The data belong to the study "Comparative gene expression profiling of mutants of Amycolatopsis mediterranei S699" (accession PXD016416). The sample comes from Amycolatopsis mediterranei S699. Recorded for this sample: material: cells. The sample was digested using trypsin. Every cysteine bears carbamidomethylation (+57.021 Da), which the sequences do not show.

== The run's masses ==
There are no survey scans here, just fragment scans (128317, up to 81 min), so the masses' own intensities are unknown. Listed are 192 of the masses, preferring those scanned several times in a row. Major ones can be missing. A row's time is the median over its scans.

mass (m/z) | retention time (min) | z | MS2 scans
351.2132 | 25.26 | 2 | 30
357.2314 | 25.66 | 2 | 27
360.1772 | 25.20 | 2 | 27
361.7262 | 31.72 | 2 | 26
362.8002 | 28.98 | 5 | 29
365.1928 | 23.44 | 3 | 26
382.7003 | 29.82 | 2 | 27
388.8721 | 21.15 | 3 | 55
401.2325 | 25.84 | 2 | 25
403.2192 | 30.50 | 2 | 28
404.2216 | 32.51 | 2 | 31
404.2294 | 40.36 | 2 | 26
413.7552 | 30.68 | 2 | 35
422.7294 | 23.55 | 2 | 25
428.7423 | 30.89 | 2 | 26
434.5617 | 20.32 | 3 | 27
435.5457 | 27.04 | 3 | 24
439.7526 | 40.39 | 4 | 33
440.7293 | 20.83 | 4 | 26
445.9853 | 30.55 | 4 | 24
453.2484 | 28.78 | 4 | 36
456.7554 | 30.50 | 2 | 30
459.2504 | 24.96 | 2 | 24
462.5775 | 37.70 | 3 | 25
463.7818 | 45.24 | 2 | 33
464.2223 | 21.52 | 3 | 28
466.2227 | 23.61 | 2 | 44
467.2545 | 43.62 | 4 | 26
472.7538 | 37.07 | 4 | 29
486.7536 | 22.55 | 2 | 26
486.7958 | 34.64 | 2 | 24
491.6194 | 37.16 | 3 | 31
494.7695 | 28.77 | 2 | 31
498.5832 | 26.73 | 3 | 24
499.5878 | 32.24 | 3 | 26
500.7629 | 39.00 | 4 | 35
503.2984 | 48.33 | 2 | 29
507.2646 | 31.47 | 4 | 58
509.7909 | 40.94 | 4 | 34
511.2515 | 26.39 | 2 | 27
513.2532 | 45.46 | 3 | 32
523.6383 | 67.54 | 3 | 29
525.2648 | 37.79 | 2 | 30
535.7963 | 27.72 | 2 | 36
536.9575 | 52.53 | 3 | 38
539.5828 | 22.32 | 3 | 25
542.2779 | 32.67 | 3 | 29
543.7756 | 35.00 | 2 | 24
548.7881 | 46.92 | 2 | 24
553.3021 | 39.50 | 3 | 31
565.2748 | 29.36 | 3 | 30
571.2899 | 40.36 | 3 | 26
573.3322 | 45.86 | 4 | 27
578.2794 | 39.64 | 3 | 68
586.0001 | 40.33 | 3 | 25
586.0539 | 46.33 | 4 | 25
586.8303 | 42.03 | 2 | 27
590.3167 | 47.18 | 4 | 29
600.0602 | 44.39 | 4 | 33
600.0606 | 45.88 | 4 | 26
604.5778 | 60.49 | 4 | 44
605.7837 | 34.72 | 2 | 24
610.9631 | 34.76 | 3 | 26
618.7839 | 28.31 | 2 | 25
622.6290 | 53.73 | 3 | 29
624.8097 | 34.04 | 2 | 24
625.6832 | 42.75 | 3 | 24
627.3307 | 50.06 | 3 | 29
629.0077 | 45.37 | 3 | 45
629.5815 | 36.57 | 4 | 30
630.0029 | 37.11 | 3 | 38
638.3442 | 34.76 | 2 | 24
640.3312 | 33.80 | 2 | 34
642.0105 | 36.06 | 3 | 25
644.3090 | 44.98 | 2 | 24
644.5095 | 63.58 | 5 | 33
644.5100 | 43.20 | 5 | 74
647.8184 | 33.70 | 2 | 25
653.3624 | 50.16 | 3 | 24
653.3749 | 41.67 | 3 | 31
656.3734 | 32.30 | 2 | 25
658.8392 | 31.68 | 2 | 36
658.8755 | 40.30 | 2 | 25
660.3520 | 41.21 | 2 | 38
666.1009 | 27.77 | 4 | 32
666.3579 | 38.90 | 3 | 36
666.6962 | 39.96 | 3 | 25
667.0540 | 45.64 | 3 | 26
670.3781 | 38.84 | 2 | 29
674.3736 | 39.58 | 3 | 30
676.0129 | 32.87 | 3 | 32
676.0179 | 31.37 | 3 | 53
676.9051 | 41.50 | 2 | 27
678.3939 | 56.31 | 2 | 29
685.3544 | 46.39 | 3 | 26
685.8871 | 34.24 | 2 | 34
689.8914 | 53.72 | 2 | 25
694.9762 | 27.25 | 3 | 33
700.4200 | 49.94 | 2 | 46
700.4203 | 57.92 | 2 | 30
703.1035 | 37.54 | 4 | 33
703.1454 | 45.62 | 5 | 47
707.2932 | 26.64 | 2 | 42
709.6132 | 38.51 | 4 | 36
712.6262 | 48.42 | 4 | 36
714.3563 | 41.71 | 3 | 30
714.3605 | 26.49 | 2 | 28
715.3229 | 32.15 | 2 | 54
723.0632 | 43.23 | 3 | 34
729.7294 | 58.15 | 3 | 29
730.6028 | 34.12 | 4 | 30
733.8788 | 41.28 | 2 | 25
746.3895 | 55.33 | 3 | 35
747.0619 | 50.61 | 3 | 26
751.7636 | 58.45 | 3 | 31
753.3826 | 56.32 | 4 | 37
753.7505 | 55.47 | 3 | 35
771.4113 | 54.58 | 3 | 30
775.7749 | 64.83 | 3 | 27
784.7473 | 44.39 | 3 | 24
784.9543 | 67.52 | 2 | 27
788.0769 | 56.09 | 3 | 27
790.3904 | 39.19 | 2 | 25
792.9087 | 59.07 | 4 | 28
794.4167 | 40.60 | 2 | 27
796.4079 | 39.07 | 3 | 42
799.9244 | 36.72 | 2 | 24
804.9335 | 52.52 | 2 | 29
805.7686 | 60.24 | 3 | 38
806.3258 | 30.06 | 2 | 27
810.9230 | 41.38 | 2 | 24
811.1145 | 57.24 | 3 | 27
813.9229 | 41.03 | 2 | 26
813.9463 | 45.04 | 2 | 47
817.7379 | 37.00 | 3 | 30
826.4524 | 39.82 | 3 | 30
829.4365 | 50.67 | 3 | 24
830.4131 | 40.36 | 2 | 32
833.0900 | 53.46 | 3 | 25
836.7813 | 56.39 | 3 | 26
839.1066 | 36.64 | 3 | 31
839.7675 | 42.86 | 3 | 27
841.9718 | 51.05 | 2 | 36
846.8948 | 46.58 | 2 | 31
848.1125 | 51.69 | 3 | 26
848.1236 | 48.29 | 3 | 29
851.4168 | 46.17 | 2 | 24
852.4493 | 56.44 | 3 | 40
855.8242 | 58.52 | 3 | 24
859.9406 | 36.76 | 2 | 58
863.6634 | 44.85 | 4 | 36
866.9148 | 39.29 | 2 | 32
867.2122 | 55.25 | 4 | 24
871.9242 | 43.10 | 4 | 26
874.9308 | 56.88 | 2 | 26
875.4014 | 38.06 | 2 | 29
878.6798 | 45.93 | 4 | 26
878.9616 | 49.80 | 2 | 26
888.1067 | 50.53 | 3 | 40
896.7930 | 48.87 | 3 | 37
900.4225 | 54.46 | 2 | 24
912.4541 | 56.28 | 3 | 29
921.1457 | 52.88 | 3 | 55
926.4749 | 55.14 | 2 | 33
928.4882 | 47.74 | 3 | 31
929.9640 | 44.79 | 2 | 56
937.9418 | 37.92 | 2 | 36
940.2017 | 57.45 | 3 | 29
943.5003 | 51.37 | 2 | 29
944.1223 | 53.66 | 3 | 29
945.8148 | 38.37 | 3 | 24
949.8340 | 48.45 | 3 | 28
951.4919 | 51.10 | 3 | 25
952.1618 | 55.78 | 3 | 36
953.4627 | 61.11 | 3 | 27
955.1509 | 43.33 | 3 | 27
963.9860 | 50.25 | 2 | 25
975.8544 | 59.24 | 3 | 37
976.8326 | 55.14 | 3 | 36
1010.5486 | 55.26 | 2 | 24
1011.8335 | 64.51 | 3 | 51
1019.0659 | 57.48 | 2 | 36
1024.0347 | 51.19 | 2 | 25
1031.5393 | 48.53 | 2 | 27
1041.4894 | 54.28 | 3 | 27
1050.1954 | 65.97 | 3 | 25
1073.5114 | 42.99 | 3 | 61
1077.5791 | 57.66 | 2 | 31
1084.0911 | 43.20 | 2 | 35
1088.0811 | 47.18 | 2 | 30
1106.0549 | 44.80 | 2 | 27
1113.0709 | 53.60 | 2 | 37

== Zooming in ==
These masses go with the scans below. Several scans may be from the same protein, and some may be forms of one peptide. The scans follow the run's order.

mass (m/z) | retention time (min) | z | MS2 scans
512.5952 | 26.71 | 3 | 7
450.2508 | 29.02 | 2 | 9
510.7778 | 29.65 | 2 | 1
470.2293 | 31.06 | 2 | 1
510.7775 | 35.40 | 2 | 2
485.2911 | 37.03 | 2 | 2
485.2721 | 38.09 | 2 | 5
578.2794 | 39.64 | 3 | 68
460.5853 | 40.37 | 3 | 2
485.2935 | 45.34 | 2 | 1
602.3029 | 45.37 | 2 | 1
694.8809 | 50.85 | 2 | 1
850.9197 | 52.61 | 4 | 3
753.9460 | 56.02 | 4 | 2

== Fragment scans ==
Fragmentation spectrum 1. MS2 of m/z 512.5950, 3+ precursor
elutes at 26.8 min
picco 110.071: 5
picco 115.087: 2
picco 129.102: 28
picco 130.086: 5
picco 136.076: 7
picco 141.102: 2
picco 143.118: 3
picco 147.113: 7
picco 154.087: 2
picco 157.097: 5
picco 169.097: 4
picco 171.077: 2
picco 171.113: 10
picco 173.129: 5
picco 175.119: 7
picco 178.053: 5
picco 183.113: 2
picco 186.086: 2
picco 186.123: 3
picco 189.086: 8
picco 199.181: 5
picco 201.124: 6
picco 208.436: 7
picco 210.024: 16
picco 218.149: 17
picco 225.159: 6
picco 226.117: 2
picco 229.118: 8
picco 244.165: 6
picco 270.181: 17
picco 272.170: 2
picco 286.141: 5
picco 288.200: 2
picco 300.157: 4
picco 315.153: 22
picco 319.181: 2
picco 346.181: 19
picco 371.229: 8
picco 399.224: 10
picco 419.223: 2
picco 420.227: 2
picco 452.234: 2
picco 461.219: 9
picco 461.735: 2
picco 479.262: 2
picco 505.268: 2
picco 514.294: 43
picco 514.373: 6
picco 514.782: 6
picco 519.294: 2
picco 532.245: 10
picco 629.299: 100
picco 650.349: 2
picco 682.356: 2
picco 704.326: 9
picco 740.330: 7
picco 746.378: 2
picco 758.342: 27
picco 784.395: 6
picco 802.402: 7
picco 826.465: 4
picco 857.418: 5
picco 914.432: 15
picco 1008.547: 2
First choice: no reliable match

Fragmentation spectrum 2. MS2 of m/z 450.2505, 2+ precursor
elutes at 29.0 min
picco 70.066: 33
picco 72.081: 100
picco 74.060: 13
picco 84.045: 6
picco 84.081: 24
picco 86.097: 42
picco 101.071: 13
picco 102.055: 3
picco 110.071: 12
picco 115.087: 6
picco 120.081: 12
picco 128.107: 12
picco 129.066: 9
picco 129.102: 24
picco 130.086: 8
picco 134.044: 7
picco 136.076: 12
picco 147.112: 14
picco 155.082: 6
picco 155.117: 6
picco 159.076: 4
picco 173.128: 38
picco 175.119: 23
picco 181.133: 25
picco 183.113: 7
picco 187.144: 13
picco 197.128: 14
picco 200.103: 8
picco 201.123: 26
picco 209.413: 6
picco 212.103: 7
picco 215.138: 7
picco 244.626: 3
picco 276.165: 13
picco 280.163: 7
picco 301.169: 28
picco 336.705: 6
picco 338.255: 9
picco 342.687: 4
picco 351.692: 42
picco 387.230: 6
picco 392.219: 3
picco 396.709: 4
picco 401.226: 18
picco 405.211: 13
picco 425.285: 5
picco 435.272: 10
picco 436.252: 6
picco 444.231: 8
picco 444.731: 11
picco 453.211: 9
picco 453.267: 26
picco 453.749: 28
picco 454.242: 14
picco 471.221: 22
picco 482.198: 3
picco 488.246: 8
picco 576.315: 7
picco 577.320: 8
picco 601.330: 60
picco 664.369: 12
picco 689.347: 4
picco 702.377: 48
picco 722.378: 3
First choice: no reliable match

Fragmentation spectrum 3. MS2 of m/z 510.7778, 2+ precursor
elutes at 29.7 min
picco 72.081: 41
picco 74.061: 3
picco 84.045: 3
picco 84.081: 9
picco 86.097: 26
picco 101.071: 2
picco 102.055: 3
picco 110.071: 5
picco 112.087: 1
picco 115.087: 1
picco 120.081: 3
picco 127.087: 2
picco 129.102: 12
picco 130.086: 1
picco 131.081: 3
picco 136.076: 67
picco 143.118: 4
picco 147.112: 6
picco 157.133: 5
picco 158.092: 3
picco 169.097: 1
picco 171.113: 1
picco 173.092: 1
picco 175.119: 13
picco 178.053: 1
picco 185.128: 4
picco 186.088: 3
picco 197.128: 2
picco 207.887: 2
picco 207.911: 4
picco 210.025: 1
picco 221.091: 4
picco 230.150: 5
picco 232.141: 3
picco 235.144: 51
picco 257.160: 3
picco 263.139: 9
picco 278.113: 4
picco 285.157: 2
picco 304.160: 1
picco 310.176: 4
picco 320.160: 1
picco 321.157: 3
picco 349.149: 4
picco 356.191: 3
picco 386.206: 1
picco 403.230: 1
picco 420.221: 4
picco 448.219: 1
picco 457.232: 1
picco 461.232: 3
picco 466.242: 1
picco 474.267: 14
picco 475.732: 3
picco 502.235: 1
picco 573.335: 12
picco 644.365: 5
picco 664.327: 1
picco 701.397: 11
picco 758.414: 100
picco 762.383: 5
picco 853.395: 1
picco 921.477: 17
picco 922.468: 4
First choice: VYGGAVAVER
Posterior probability: 0.99
Next best: none
Source protein: Lactose phosphotransferase system repressor (RAM_22925, A0A9R0U9U9)
Interpreted peaks: 175.119 (y1), 304.160 (y2), 403.230 (y3), 474.267 (y4), 573.335 (y5), 701.397 (y7), 758.414 (y8), 921.477 (y9), 263.139 (b2), 320.160 (b3), 448.219 (b5), 158.092 (y1-NH3), 386.206 (y3-NH3), 235.144 (a2), 420.221 (a5), 143.118 (internal-AV-CO), 171.113 (internal-AV), 186.088 (internal-GGA), 221.091 (internal-YG), 278.113 (internal-YGG), 285.157 (internal-GGAV), 349.149 (internal-YGGA), 72.081 (imm. V), 84.045 (imm. E-H2O), 102.055 (imm. E), 112.087 (imm. R-NH3), 136.076 (imm. Y)

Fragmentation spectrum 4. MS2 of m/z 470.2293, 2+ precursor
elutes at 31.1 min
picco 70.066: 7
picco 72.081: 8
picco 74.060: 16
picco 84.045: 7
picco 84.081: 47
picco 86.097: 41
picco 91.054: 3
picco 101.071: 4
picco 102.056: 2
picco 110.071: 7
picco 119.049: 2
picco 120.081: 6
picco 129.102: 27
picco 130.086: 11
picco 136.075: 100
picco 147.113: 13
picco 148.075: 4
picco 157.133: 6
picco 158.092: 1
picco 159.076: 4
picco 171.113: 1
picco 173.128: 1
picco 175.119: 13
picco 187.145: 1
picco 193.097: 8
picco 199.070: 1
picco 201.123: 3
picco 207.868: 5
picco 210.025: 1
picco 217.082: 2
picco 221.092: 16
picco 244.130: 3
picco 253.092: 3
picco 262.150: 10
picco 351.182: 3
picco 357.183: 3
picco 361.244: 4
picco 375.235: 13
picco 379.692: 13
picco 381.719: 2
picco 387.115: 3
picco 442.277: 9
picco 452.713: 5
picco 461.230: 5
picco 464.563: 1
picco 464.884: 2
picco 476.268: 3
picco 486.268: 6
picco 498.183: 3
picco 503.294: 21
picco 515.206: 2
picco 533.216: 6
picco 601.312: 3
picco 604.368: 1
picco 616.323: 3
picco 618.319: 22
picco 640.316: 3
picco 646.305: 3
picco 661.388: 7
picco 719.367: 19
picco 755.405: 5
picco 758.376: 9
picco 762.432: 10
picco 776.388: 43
First choice: YGTDQLSR
Posterior probability: 0.99
Next best: none
Source protein: Lactose phosphotransferase system repressor (RAM_22925, A0A9R0U9U9)
Interpreted peaks: 175.119 (y1), 262.150 (y2), 375.235 (y3), 503.294 (y4), 618.319 (y5), 719.367 (y6), 776.388 (y7), 221.092 (b2), 158.092 (y1-NH3), 486.268 (y4-NH3), 351.182 (y6-H2O++), 758.376 (y7-H2O), 379.692 (y7-H2O++), 193.097 (a2), 159.076 (internal-GT), 173.128 (internal-LS-CO), 199.070 (internal-TD-H2O), 201.123 (internal-LS), 217.082 (internal-TD), 74.060 (imm. T), 84.045 (imm. Q-NH3), 86.097 (imm. L/I), 101.071 (imm. Q), 136.075 (imm. Y)
Looks chimeric with: KDDSSITGKDTLK [z=3] - 147.113 (y1), 244.130 (b2), 361.244 (y3), 476.268 (y4), 533.216 (b5), 604.368 (y5), 646.305 (b6), 661.388 (y6), 762.432 (y7)

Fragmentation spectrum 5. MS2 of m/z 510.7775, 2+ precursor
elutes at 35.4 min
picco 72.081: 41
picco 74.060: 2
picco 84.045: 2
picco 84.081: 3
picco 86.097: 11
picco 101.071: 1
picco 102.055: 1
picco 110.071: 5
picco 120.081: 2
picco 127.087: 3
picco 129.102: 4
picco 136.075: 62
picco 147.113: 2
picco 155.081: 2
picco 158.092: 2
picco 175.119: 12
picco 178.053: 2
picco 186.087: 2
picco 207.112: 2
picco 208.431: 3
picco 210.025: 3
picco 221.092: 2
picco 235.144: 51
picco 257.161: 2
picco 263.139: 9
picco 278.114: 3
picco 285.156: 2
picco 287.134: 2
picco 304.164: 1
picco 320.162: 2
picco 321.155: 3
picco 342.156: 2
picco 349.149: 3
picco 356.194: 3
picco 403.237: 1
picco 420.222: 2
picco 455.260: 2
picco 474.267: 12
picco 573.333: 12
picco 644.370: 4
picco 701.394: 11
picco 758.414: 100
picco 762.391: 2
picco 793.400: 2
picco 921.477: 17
Same precursor as scan 3, but 6 min later. Recurring here: that scan's b3, y1, y2, y4, y5, y7, y8 and y9.
First choice: VYGGAVAVER
Posterior probability: 0.99
Next best: none
Source protein: Lactose phosphotransferase system repressor (RAM_22925, A0A9R0U9U9)
Interpreted peaks: 175.119 (y1), 304.164 (y2), 474.267 (y4), 573.333 (y5), 644.370 (y6), 701.394 (y7), 758.414 (y8), 921.477 (y9), 263.139 (b2), 320.162 (b3), 158.092 (y1-NH3), 287.134 (y2-NH3), 235.144 (a2), 186.087 (internal-GGA), 221.092 (internal-YG), 278.114 (internal-YGG), 285.156 (internal-GGAV), 349.149 (internal-YGGA), 72.081 (imm. V), 84.045 (imm. E-H2O), 102.055 (imm. E), 136.075 (imm. Y)

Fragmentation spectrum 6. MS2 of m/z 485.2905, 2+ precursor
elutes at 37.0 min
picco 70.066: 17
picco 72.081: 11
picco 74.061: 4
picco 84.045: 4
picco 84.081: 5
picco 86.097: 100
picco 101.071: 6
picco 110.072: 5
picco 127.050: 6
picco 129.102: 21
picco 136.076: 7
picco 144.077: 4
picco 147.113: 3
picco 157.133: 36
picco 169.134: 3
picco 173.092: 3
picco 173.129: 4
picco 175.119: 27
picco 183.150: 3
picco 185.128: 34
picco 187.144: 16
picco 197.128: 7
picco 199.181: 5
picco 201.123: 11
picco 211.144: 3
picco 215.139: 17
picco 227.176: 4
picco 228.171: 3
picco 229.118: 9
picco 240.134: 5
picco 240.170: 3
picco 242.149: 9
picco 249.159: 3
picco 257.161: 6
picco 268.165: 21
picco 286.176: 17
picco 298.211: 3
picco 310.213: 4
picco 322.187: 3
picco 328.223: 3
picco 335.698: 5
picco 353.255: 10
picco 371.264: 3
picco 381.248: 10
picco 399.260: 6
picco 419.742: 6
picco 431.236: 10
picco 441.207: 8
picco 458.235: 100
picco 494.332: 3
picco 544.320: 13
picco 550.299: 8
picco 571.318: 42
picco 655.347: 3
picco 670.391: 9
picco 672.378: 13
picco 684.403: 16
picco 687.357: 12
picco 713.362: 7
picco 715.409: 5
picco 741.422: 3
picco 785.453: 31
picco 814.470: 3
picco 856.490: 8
First choice: LATLLPADR
Posterior probability: 0.99
Next best: none
Source protein: Lactose phosphotransferase system repressor (RAM_22925, A0A9R0U9U9)
Interpreted peaks: 175.119 (y1), 458.235 (y4), 571.318 (y5), 684.403 (y6), 785.453 (y7), 856.490 (y8), 185.128 (b2), 286.176 (b3), 399.260 (b4), 441.207 (y4-NH3), 419.742 (y8-H2O++), 268.165 (b3-H2O), 381.248 (b4-H2O), 494.332 (b5-H2O), 157.133 (a2), 371.264 (a4), 173.092 (internal-AT), 183.150 (internal-LP-CO), 187.144 (internal-TL-CO), 197.128 (internal-TL-H2O), 199.181 (internal-LL-CO), 211.144 (internal-LP), 215.139 (internal-TL), 227.176 (internal-LL), 310.213 (internal-TLL-H2O), 328.223 (internal-TLL), 70.066 (imm. P), 74.061 (imm. T), 86.097 (imm. L/I)

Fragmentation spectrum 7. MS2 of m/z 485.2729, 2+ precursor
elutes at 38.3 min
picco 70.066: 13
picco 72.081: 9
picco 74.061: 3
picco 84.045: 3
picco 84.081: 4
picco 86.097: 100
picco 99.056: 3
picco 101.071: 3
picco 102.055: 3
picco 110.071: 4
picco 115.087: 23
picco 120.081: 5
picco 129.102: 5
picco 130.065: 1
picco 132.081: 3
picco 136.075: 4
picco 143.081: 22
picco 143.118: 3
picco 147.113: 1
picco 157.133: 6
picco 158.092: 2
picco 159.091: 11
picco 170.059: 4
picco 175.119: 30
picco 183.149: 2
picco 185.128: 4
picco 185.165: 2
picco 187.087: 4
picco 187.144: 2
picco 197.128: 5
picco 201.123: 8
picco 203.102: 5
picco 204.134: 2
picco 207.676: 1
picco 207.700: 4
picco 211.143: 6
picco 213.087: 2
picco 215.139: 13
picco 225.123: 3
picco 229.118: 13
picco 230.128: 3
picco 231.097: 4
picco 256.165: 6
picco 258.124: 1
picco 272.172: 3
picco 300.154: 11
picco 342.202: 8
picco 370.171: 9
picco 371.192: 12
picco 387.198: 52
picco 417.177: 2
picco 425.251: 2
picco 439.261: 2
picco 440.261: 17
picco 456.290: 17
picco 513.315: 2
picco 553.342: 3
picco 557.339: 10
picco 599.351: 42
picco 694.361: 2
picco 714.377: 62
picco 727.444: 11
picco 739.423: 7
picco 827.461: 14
First choice: AALDLVPDR
Posterior probability: 0.99
Next best: none
Source protein: Lactose phosphotransferase system repressor (RAM_22925, A0A9R0U9U9)
Interpreted peaks: 175.119 (y1), 387.198 (y3), 599.351 (y5), 714.377 (y6), 827.461 (y7), 143.081 (b2), 256.165 (b3), 371.192 (b4), 158.092 (y1-NH3), 370.171 (y3-NH3), 115.087 (a2), 157.133 (internal-AL-CO), 185.128 (internal-AL), 197.128 (internal-VP), 201.123 (internal-LD-CO), 213.087 (internal-PD), 229.118 (internal-LD), 300.154 (internal-ALD), 342.202 (internal-LDL), 70.066 (imm. P), 72.081 (imm. V), 86.097 (imm. L/I)

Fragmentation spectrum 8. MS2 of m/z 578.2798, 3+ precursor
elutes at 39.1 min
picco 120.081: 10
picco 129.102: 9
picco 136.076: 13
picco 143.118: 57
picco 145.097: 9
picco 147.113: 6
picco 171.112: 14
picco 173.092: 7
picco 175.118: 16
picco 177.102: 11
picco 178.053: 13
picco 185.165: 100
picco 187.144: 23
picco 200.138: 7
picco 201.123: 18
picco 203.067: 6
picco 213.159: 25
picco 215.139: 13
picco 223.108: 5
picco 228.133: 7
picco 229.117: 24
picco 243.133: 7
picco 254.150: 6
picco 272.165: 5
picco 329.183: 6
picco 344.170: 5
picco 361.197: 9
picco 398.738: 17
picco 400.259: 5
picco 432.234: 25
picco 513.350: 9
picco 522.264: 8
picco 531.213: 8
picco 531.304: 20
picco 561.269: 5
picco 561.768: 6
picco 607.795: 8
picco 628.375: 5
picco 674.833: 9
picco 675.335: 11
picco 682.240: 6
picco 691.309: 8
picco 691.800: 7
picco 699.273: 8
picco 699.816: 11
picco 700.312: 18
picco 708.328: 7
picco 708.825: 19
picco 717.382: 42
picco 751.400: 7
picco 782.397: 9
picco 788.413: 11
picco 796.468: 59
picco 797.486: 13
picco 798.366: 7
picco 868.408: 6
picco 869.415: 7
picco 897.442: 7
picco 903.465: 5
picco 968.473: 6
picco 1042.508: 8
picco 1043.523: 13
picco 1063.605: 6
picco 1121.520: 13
First choice: not identified

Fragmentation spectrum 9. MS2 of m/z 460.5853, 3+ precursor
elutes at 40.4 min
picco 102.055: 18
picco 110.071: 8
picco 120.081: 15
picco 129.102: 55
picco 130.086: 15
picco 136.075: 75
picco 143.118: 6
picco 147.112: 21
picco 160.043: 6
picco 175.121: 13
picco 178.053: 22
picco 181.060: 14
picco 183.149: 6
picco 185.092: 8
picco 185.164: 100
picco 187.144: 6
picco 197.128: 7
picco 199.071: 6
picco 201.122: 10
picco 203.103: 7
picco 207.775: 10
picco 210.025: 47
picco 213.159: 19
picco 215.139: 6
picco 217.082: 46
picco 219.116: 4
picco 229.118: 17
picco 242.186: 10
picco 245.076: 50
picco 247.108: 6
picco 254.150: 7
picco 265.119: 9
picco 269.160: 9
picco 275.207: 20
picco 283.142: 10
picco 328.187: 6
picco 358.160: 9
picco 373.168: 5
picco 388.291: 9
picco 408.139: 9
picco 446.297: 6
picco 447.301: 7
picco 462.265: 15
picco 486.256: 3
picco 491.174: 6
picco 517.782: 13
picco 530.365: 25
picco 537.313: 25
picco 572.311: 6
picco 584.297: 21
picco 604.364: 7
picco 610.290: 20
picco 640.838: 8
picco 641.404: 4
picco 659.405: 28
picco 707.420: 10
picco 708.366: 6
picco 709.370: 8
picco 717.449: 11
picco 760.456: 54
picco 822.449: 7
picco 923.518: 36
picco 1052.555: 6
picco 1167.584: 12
First choice: VLDTGLWRYTR
Posterior probability: 0.50
Next best: none
Source protein: Steroid 5-alpha reductase C-terminal domain-containing protein (RAM_14995, A0A9R0NVM2), if the peptide is right
Interpreted peaks: 175.121 (y1), 1052.555 (y8), 1167.584 (y9), 584.297 (y9++), 640.838 (y10++), 213.159 (b2), 328.187 (b3), 486.256 (b5), 517.782 (y8-H2O++), 923.518 (b8-H2O), 462.265 (b8-H2O++), 185.164 (a2), 136.075 (imm. Y)

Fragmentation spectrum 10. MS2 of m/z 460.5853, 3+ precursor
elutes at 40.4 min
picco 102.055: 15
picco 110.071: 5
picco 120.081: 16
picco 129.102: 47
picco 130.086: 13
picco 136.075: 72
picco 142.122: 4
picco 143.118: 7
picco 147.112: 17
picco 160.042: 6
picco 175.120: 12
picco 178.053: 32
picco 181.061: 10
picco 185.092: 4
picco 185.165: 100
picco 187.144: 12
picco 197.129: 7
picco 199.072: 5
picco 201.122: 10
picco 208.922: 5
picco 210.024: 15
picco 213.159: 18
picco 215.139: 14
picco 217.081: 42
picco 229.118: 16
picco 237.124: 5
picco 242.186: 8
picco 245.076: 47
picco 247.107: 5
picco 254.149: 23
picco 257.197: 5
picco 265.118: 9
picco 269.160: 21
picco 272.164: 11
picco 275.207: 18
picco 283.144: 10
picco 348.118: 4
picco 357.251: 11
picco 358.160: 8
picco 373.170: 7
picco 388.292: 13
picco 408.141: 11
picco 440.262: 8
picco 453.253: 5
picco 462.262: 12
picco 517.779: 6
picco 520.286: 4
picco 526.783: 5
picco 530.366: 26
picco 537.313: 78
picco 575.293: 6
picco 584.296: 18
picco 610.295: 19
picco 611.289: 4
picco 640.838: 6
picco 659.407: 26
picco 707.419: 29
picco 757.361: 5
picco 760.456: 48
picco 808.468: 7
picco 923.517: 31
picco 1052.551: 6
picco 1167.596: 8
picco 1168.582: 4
First choice: VLDTGLWRYTR
Posterior probability: 0.45
Next best: none
Source protein: Steroid 5-alpha reductase C-terminal domain-containing protein (RAM_14995, A0A9R0NVM2), if the peptide is right
Interpreted peaks: 175.120 (y1), 1052.551 (y8), 526.783 (y8++), 1167.596 (y9), 584.296 (y9++), 640.838 (y10++), 213.159 (b2), 517.779 (y8-H2O++), 575.293 (y9-H2O++), 185.165 (a2), 136.075 (imm. Y)

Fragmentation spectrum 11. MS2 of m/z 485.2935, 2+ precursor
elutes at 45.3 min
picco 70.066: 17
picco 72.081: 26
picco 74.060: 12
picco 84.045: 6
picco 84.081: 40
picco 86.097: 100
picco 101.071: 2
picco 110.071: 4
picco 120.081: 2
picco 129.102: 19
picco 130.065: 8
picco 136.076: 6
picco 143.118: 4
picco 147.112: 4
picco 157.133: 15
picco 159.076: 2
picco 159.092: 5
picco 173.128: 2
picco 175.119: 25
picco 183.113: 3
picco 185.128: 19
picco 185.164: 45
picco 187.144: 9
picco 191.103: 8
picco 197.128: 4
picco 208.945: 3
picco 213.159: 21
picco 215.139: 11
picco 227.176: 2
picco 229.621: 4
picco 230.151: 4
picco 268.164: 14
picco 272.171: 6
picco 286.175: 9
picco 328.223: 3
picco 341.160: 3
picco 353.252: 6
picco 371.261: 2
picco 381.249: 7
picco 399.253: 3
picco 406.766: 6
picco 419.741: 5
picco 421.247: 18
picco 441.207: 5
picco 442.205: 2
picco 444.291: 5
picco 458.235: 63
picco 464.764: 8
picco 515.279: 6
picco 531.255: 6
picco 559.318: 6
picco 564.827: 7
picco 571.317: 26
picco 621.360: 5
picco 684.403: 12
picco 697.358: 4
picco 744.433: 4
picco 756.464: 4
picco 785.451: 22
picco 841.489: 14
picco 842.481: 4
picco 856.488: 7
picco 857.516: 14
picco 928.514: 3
Same precursor as scan 6, but 8 min later. Shared peaks include scan 6's b2, b3, y1, y4, y5, y6, y7 and y8.
First choice: LATLLPADR
Posterior probability: 0.90
Next best: none
Source protein: Lactose phosphotransferase system repressor (RAM_22925, A0A9R0U9U9)
Interpreted peaks: 175.119 (y1), 458.235 (y4), 229.621 (y4++), 571.317 (y5), 684.403 (y6), 785.451 (y7), 856.488 (y8), 185.128 (b2), 286.175 (b3), 441.207 (y4-NH3), 419.741 (y8-H2O++), 268.164 (b3-H2O), 381.249 (b4-H2O), 157.133 (a2), 187.144 (internal-TL-CO), 197.128 (internal-TL-H2O), 215.139 (internal-TL), 227.176 (internal-LL), 328.223 (internal-TLL), 70.066 (imm. P), 74.060 (imm. T), 86.097 (imm. L/I)

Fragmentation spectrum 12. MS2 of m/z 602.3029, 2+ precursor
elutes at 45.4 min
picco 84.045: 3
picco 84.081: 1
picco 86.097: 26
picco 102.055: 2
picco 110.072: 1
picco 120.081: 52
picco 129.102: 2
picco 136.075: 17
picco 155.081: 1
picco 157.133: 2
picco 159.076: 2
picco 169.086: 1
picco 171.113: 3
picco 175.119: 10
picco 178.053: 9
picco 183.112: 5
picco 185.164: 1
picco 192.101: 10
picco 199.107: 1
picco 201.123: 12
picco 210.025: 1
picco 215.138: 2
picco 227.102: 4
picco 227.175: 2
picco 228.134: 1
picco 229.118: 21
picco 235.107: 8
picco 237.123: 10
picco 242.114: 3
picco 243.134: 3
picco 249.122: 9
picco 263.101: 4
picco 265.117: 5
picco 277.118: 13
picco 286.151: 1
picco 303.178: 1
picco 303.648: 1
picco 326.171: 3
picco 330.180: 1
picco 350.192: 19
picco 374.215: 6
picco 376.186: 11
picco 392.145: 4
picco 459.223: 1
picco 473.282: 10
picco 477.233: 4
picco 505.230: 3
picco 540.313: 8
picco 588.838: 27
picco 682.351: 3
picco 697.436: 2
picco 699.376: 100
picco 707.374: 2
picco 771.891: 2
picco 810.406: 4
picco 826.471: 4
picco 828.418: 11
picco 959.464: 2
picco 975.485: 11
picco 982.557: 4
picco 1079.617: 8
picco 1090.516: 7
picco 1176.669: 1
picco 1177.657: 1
First choice: LDFEPEVAQR
Posterior probability: 0.99
Next best: none
Source protein: Lactose phosphotransferase system repressor (RAM_22925, A0A9R0U9U9)
Interpreted peaks: 175.119 (y1), 303.178 (y2), 374.215 (y3), 473.282 (y4), 699.376 (y6), 350.192 (y6++), 828.418 (y7), 975.485 (y8), 1090.516 (y9), 229.118 (b2), 376.186 (b3), 505.230 (b4), 286.151 (y2-NH3), 682.351 (y6-NH3), 810.406 (y7-H2O), 201.123 (a2), 477.233 (a4), 171.113 (internal-VA), 199.107 (internal-EP-CO), 227.102 (internal-EP), 235.107 (internal-DF-CO), 249.122 (internal-FE-CO), 263.101 (internal-DF), 277.118 (internal-FE), 326.171 (internal-PEV), 392.145 (internal-DFE), 84.045 (imm. E-H2O), 86.097 (imm. L/I), 102.055 (imm. E), 120.081 (imm. F)

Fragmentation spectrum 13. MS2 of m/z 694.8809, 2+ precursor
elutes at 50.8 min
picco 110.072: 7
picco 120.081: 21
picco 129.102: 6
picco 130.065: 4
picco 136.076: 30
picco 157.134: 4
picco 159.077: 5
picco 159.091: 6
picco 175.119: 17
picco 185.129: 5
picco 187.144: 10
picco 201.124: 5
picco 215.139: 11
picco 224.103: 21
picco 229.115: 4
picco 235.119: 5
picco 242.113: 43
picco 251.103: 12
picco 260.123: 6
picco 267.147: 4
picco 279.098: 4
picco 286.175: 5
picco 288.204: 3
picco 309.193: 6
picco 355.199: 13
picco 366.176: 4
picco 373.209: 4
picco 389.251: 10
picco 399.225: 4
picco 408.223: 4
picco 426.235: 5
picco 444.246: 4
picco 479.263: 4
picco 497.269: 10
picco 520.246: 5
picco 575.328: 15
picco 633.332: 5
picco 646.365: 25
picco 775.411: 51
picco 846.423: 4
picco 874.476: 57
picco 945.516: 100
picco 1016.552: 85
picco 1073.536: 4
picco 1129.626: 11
First choice: GTTLAAVEAWTLR
Posterior probability: 0.99
Next best: none
Source protein: Lactose phosphotransferase system repressor (RAM_22925, A0A9R0U9U9)
Interpreted peaks: 175.119 (y1), 288.204 (y2), 389.251 (y3), 575.328 (y4), 646.365 (y5), 775.411 (y6), 874.476 (y7), 945.516 (y8), 1016.552 (y9), 1129.626 (y10), 159.077 (b2), 260.123 (b3), 373.209 (b4), 444.246 (b5), 242.113 (b3-H2O), 355.199 (b4-H2O), 426.235 (b5-H2O), 497.269 (b6-H2O), 157.134 (internal-LA-CO), 185.129 (internal-LA), 187.144 (internal-TL-CO), 215.139 (internal-TL), 286.175 (internal-TLA), 159.091 (imm. W)

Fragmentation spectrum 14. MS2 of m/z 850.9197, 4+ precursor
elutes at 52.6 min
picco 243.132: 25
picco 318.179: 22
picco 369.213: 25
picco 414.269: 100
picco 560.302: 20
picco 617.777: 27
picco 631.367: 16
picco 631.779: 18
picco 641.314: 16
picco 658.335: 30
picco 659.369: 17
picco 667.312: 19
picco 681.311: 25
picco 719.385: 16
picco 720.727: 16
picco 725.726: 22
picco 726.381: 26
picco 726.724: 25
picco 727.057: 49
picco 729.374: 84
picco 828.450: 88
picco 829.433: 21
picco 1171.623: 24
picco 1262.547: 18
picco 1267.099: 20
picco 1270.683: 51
First choice: unknown

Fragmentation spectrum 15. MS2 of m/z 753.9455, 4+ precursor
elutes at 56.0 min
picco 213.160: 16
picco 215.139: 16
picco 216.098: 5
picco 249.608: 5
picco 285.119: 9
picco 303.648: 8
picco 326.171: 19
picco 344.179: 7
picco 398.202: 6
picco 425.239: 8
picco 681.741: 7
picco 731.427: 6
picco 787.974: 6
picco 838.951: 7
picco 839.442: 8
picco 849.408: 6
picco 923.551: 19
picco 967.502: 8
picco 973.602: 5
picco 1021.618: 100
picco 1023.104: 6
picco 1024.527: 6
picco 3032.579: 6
First choice: ELTVITNSIPVASILATRPGITLHILGGR
Posterior probability: 0.60
Next best: none
Source protein: Lactose phosphotransferase system repressor (RAM_22925, A0A9R0U9U9), if the peptide is right
Interpreted peaks: 731.427 (y14++), 787.974 (y15++), 923.551 (y18++), 1021.618 (y20++), 344.179 (b3), 326.171 (b3-H2O), 425.239 (b4-H2O), 215.139 (a2), 213.160 (internal-VI), 216.098 (internal-TN)

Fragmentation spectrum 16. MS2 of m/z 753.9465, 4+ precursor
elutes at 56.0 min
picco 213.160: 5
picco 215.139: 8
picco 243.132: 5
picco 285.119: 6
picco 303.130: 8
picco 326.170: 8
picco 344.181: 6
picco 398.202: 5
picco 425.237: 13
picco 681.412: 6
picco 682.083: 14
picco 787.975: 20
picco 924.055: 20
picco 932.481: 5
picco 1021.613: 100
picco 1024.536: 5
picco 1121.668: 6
First choice: ELTVITNSIPVASILATRPGITLHILGGR
Posterior probability: 0.60
Next best: none
Source protein: Lactose phosphotransferase system repressor (RAM_22925, A0A9R0U9U9), if the peptide is right
Interpreted peaks: 787.975 (y15++), 1021.613 (y20++), 681.412 (y20+++), 1121.668 (y22++), 243.132 (b2), 344.181 (b3), 326.170 (b3-H2O), 425.237 (b4-H2O), 215.139 (a2), 213.160 (internal-VI), 285.119 (internal-TNS-H2O), 303.130 (internal-TNS)

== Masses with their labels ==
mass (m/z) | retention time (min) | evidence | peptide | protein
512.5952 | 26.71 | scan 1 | no label | -
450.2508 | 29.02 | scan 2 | no label | -
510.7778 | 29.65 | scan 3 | VYGGAVAVER | Lactose phosphotransferase system repressor (A0A9R0U9U9)
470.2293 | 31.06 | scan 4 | YGTDQLSR | Lactose phosphotransferase system repressor (A0A9R0U9U9)
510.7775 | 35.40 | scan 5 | VYGGAVAVER | Lactose phosphotransferase system repressor (A0A9R0U9U9)
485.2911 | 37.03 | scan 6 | LATLLPADR | Lactose phosphotransferase system repressor (A0A9R0U9U9)
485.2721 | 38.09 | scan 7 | AALDLVPDR | Lactose phosphotransferase system repressor (A0A9R0U9U9)
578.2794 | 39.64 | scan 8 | no label | -
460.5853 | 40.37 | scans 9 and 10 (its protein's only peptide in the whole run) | VLDTGLWRYTR (only a guess) | Steroid 5-alpha reductase C-terminal domain-containing protein (A0A9R0NVM2), if the peptide is right (rests on one peptide)
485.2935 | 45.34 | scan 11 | LATLLPADR | Lactose phosphotransferase system repressor (A0A9R0U9U9)
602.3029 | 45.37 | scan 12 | LDFEPEVAQR | Lactose phosphotransferase system repressor (A0A9R0U9U9)
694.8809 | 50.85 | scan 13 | GTTLAAVEAWTLR | Lactose phosphotransferase system repressor (A0A9R0U9U9)
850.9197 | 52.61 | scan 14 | no label | -
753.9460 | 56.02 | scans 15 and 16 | ELTVITNSIPVASILATRPGITLHILGGR (uncertain) | Lactose phosphotransferase system repressor (A0A9R0U9U9), if the peptide is right

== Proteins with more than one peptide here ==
- Scans 3, 4, 5, 6, 7, 11, 12 and 13: 6 peptides of Lactose phosphotransferase system repressor (RAM_22925, A0A9R0U9U9). These scans cover residues 52-71, 85-93, 107-115, 147-159 and 212-219 of its 253 residues. Scans 15 and 16 may belong here too.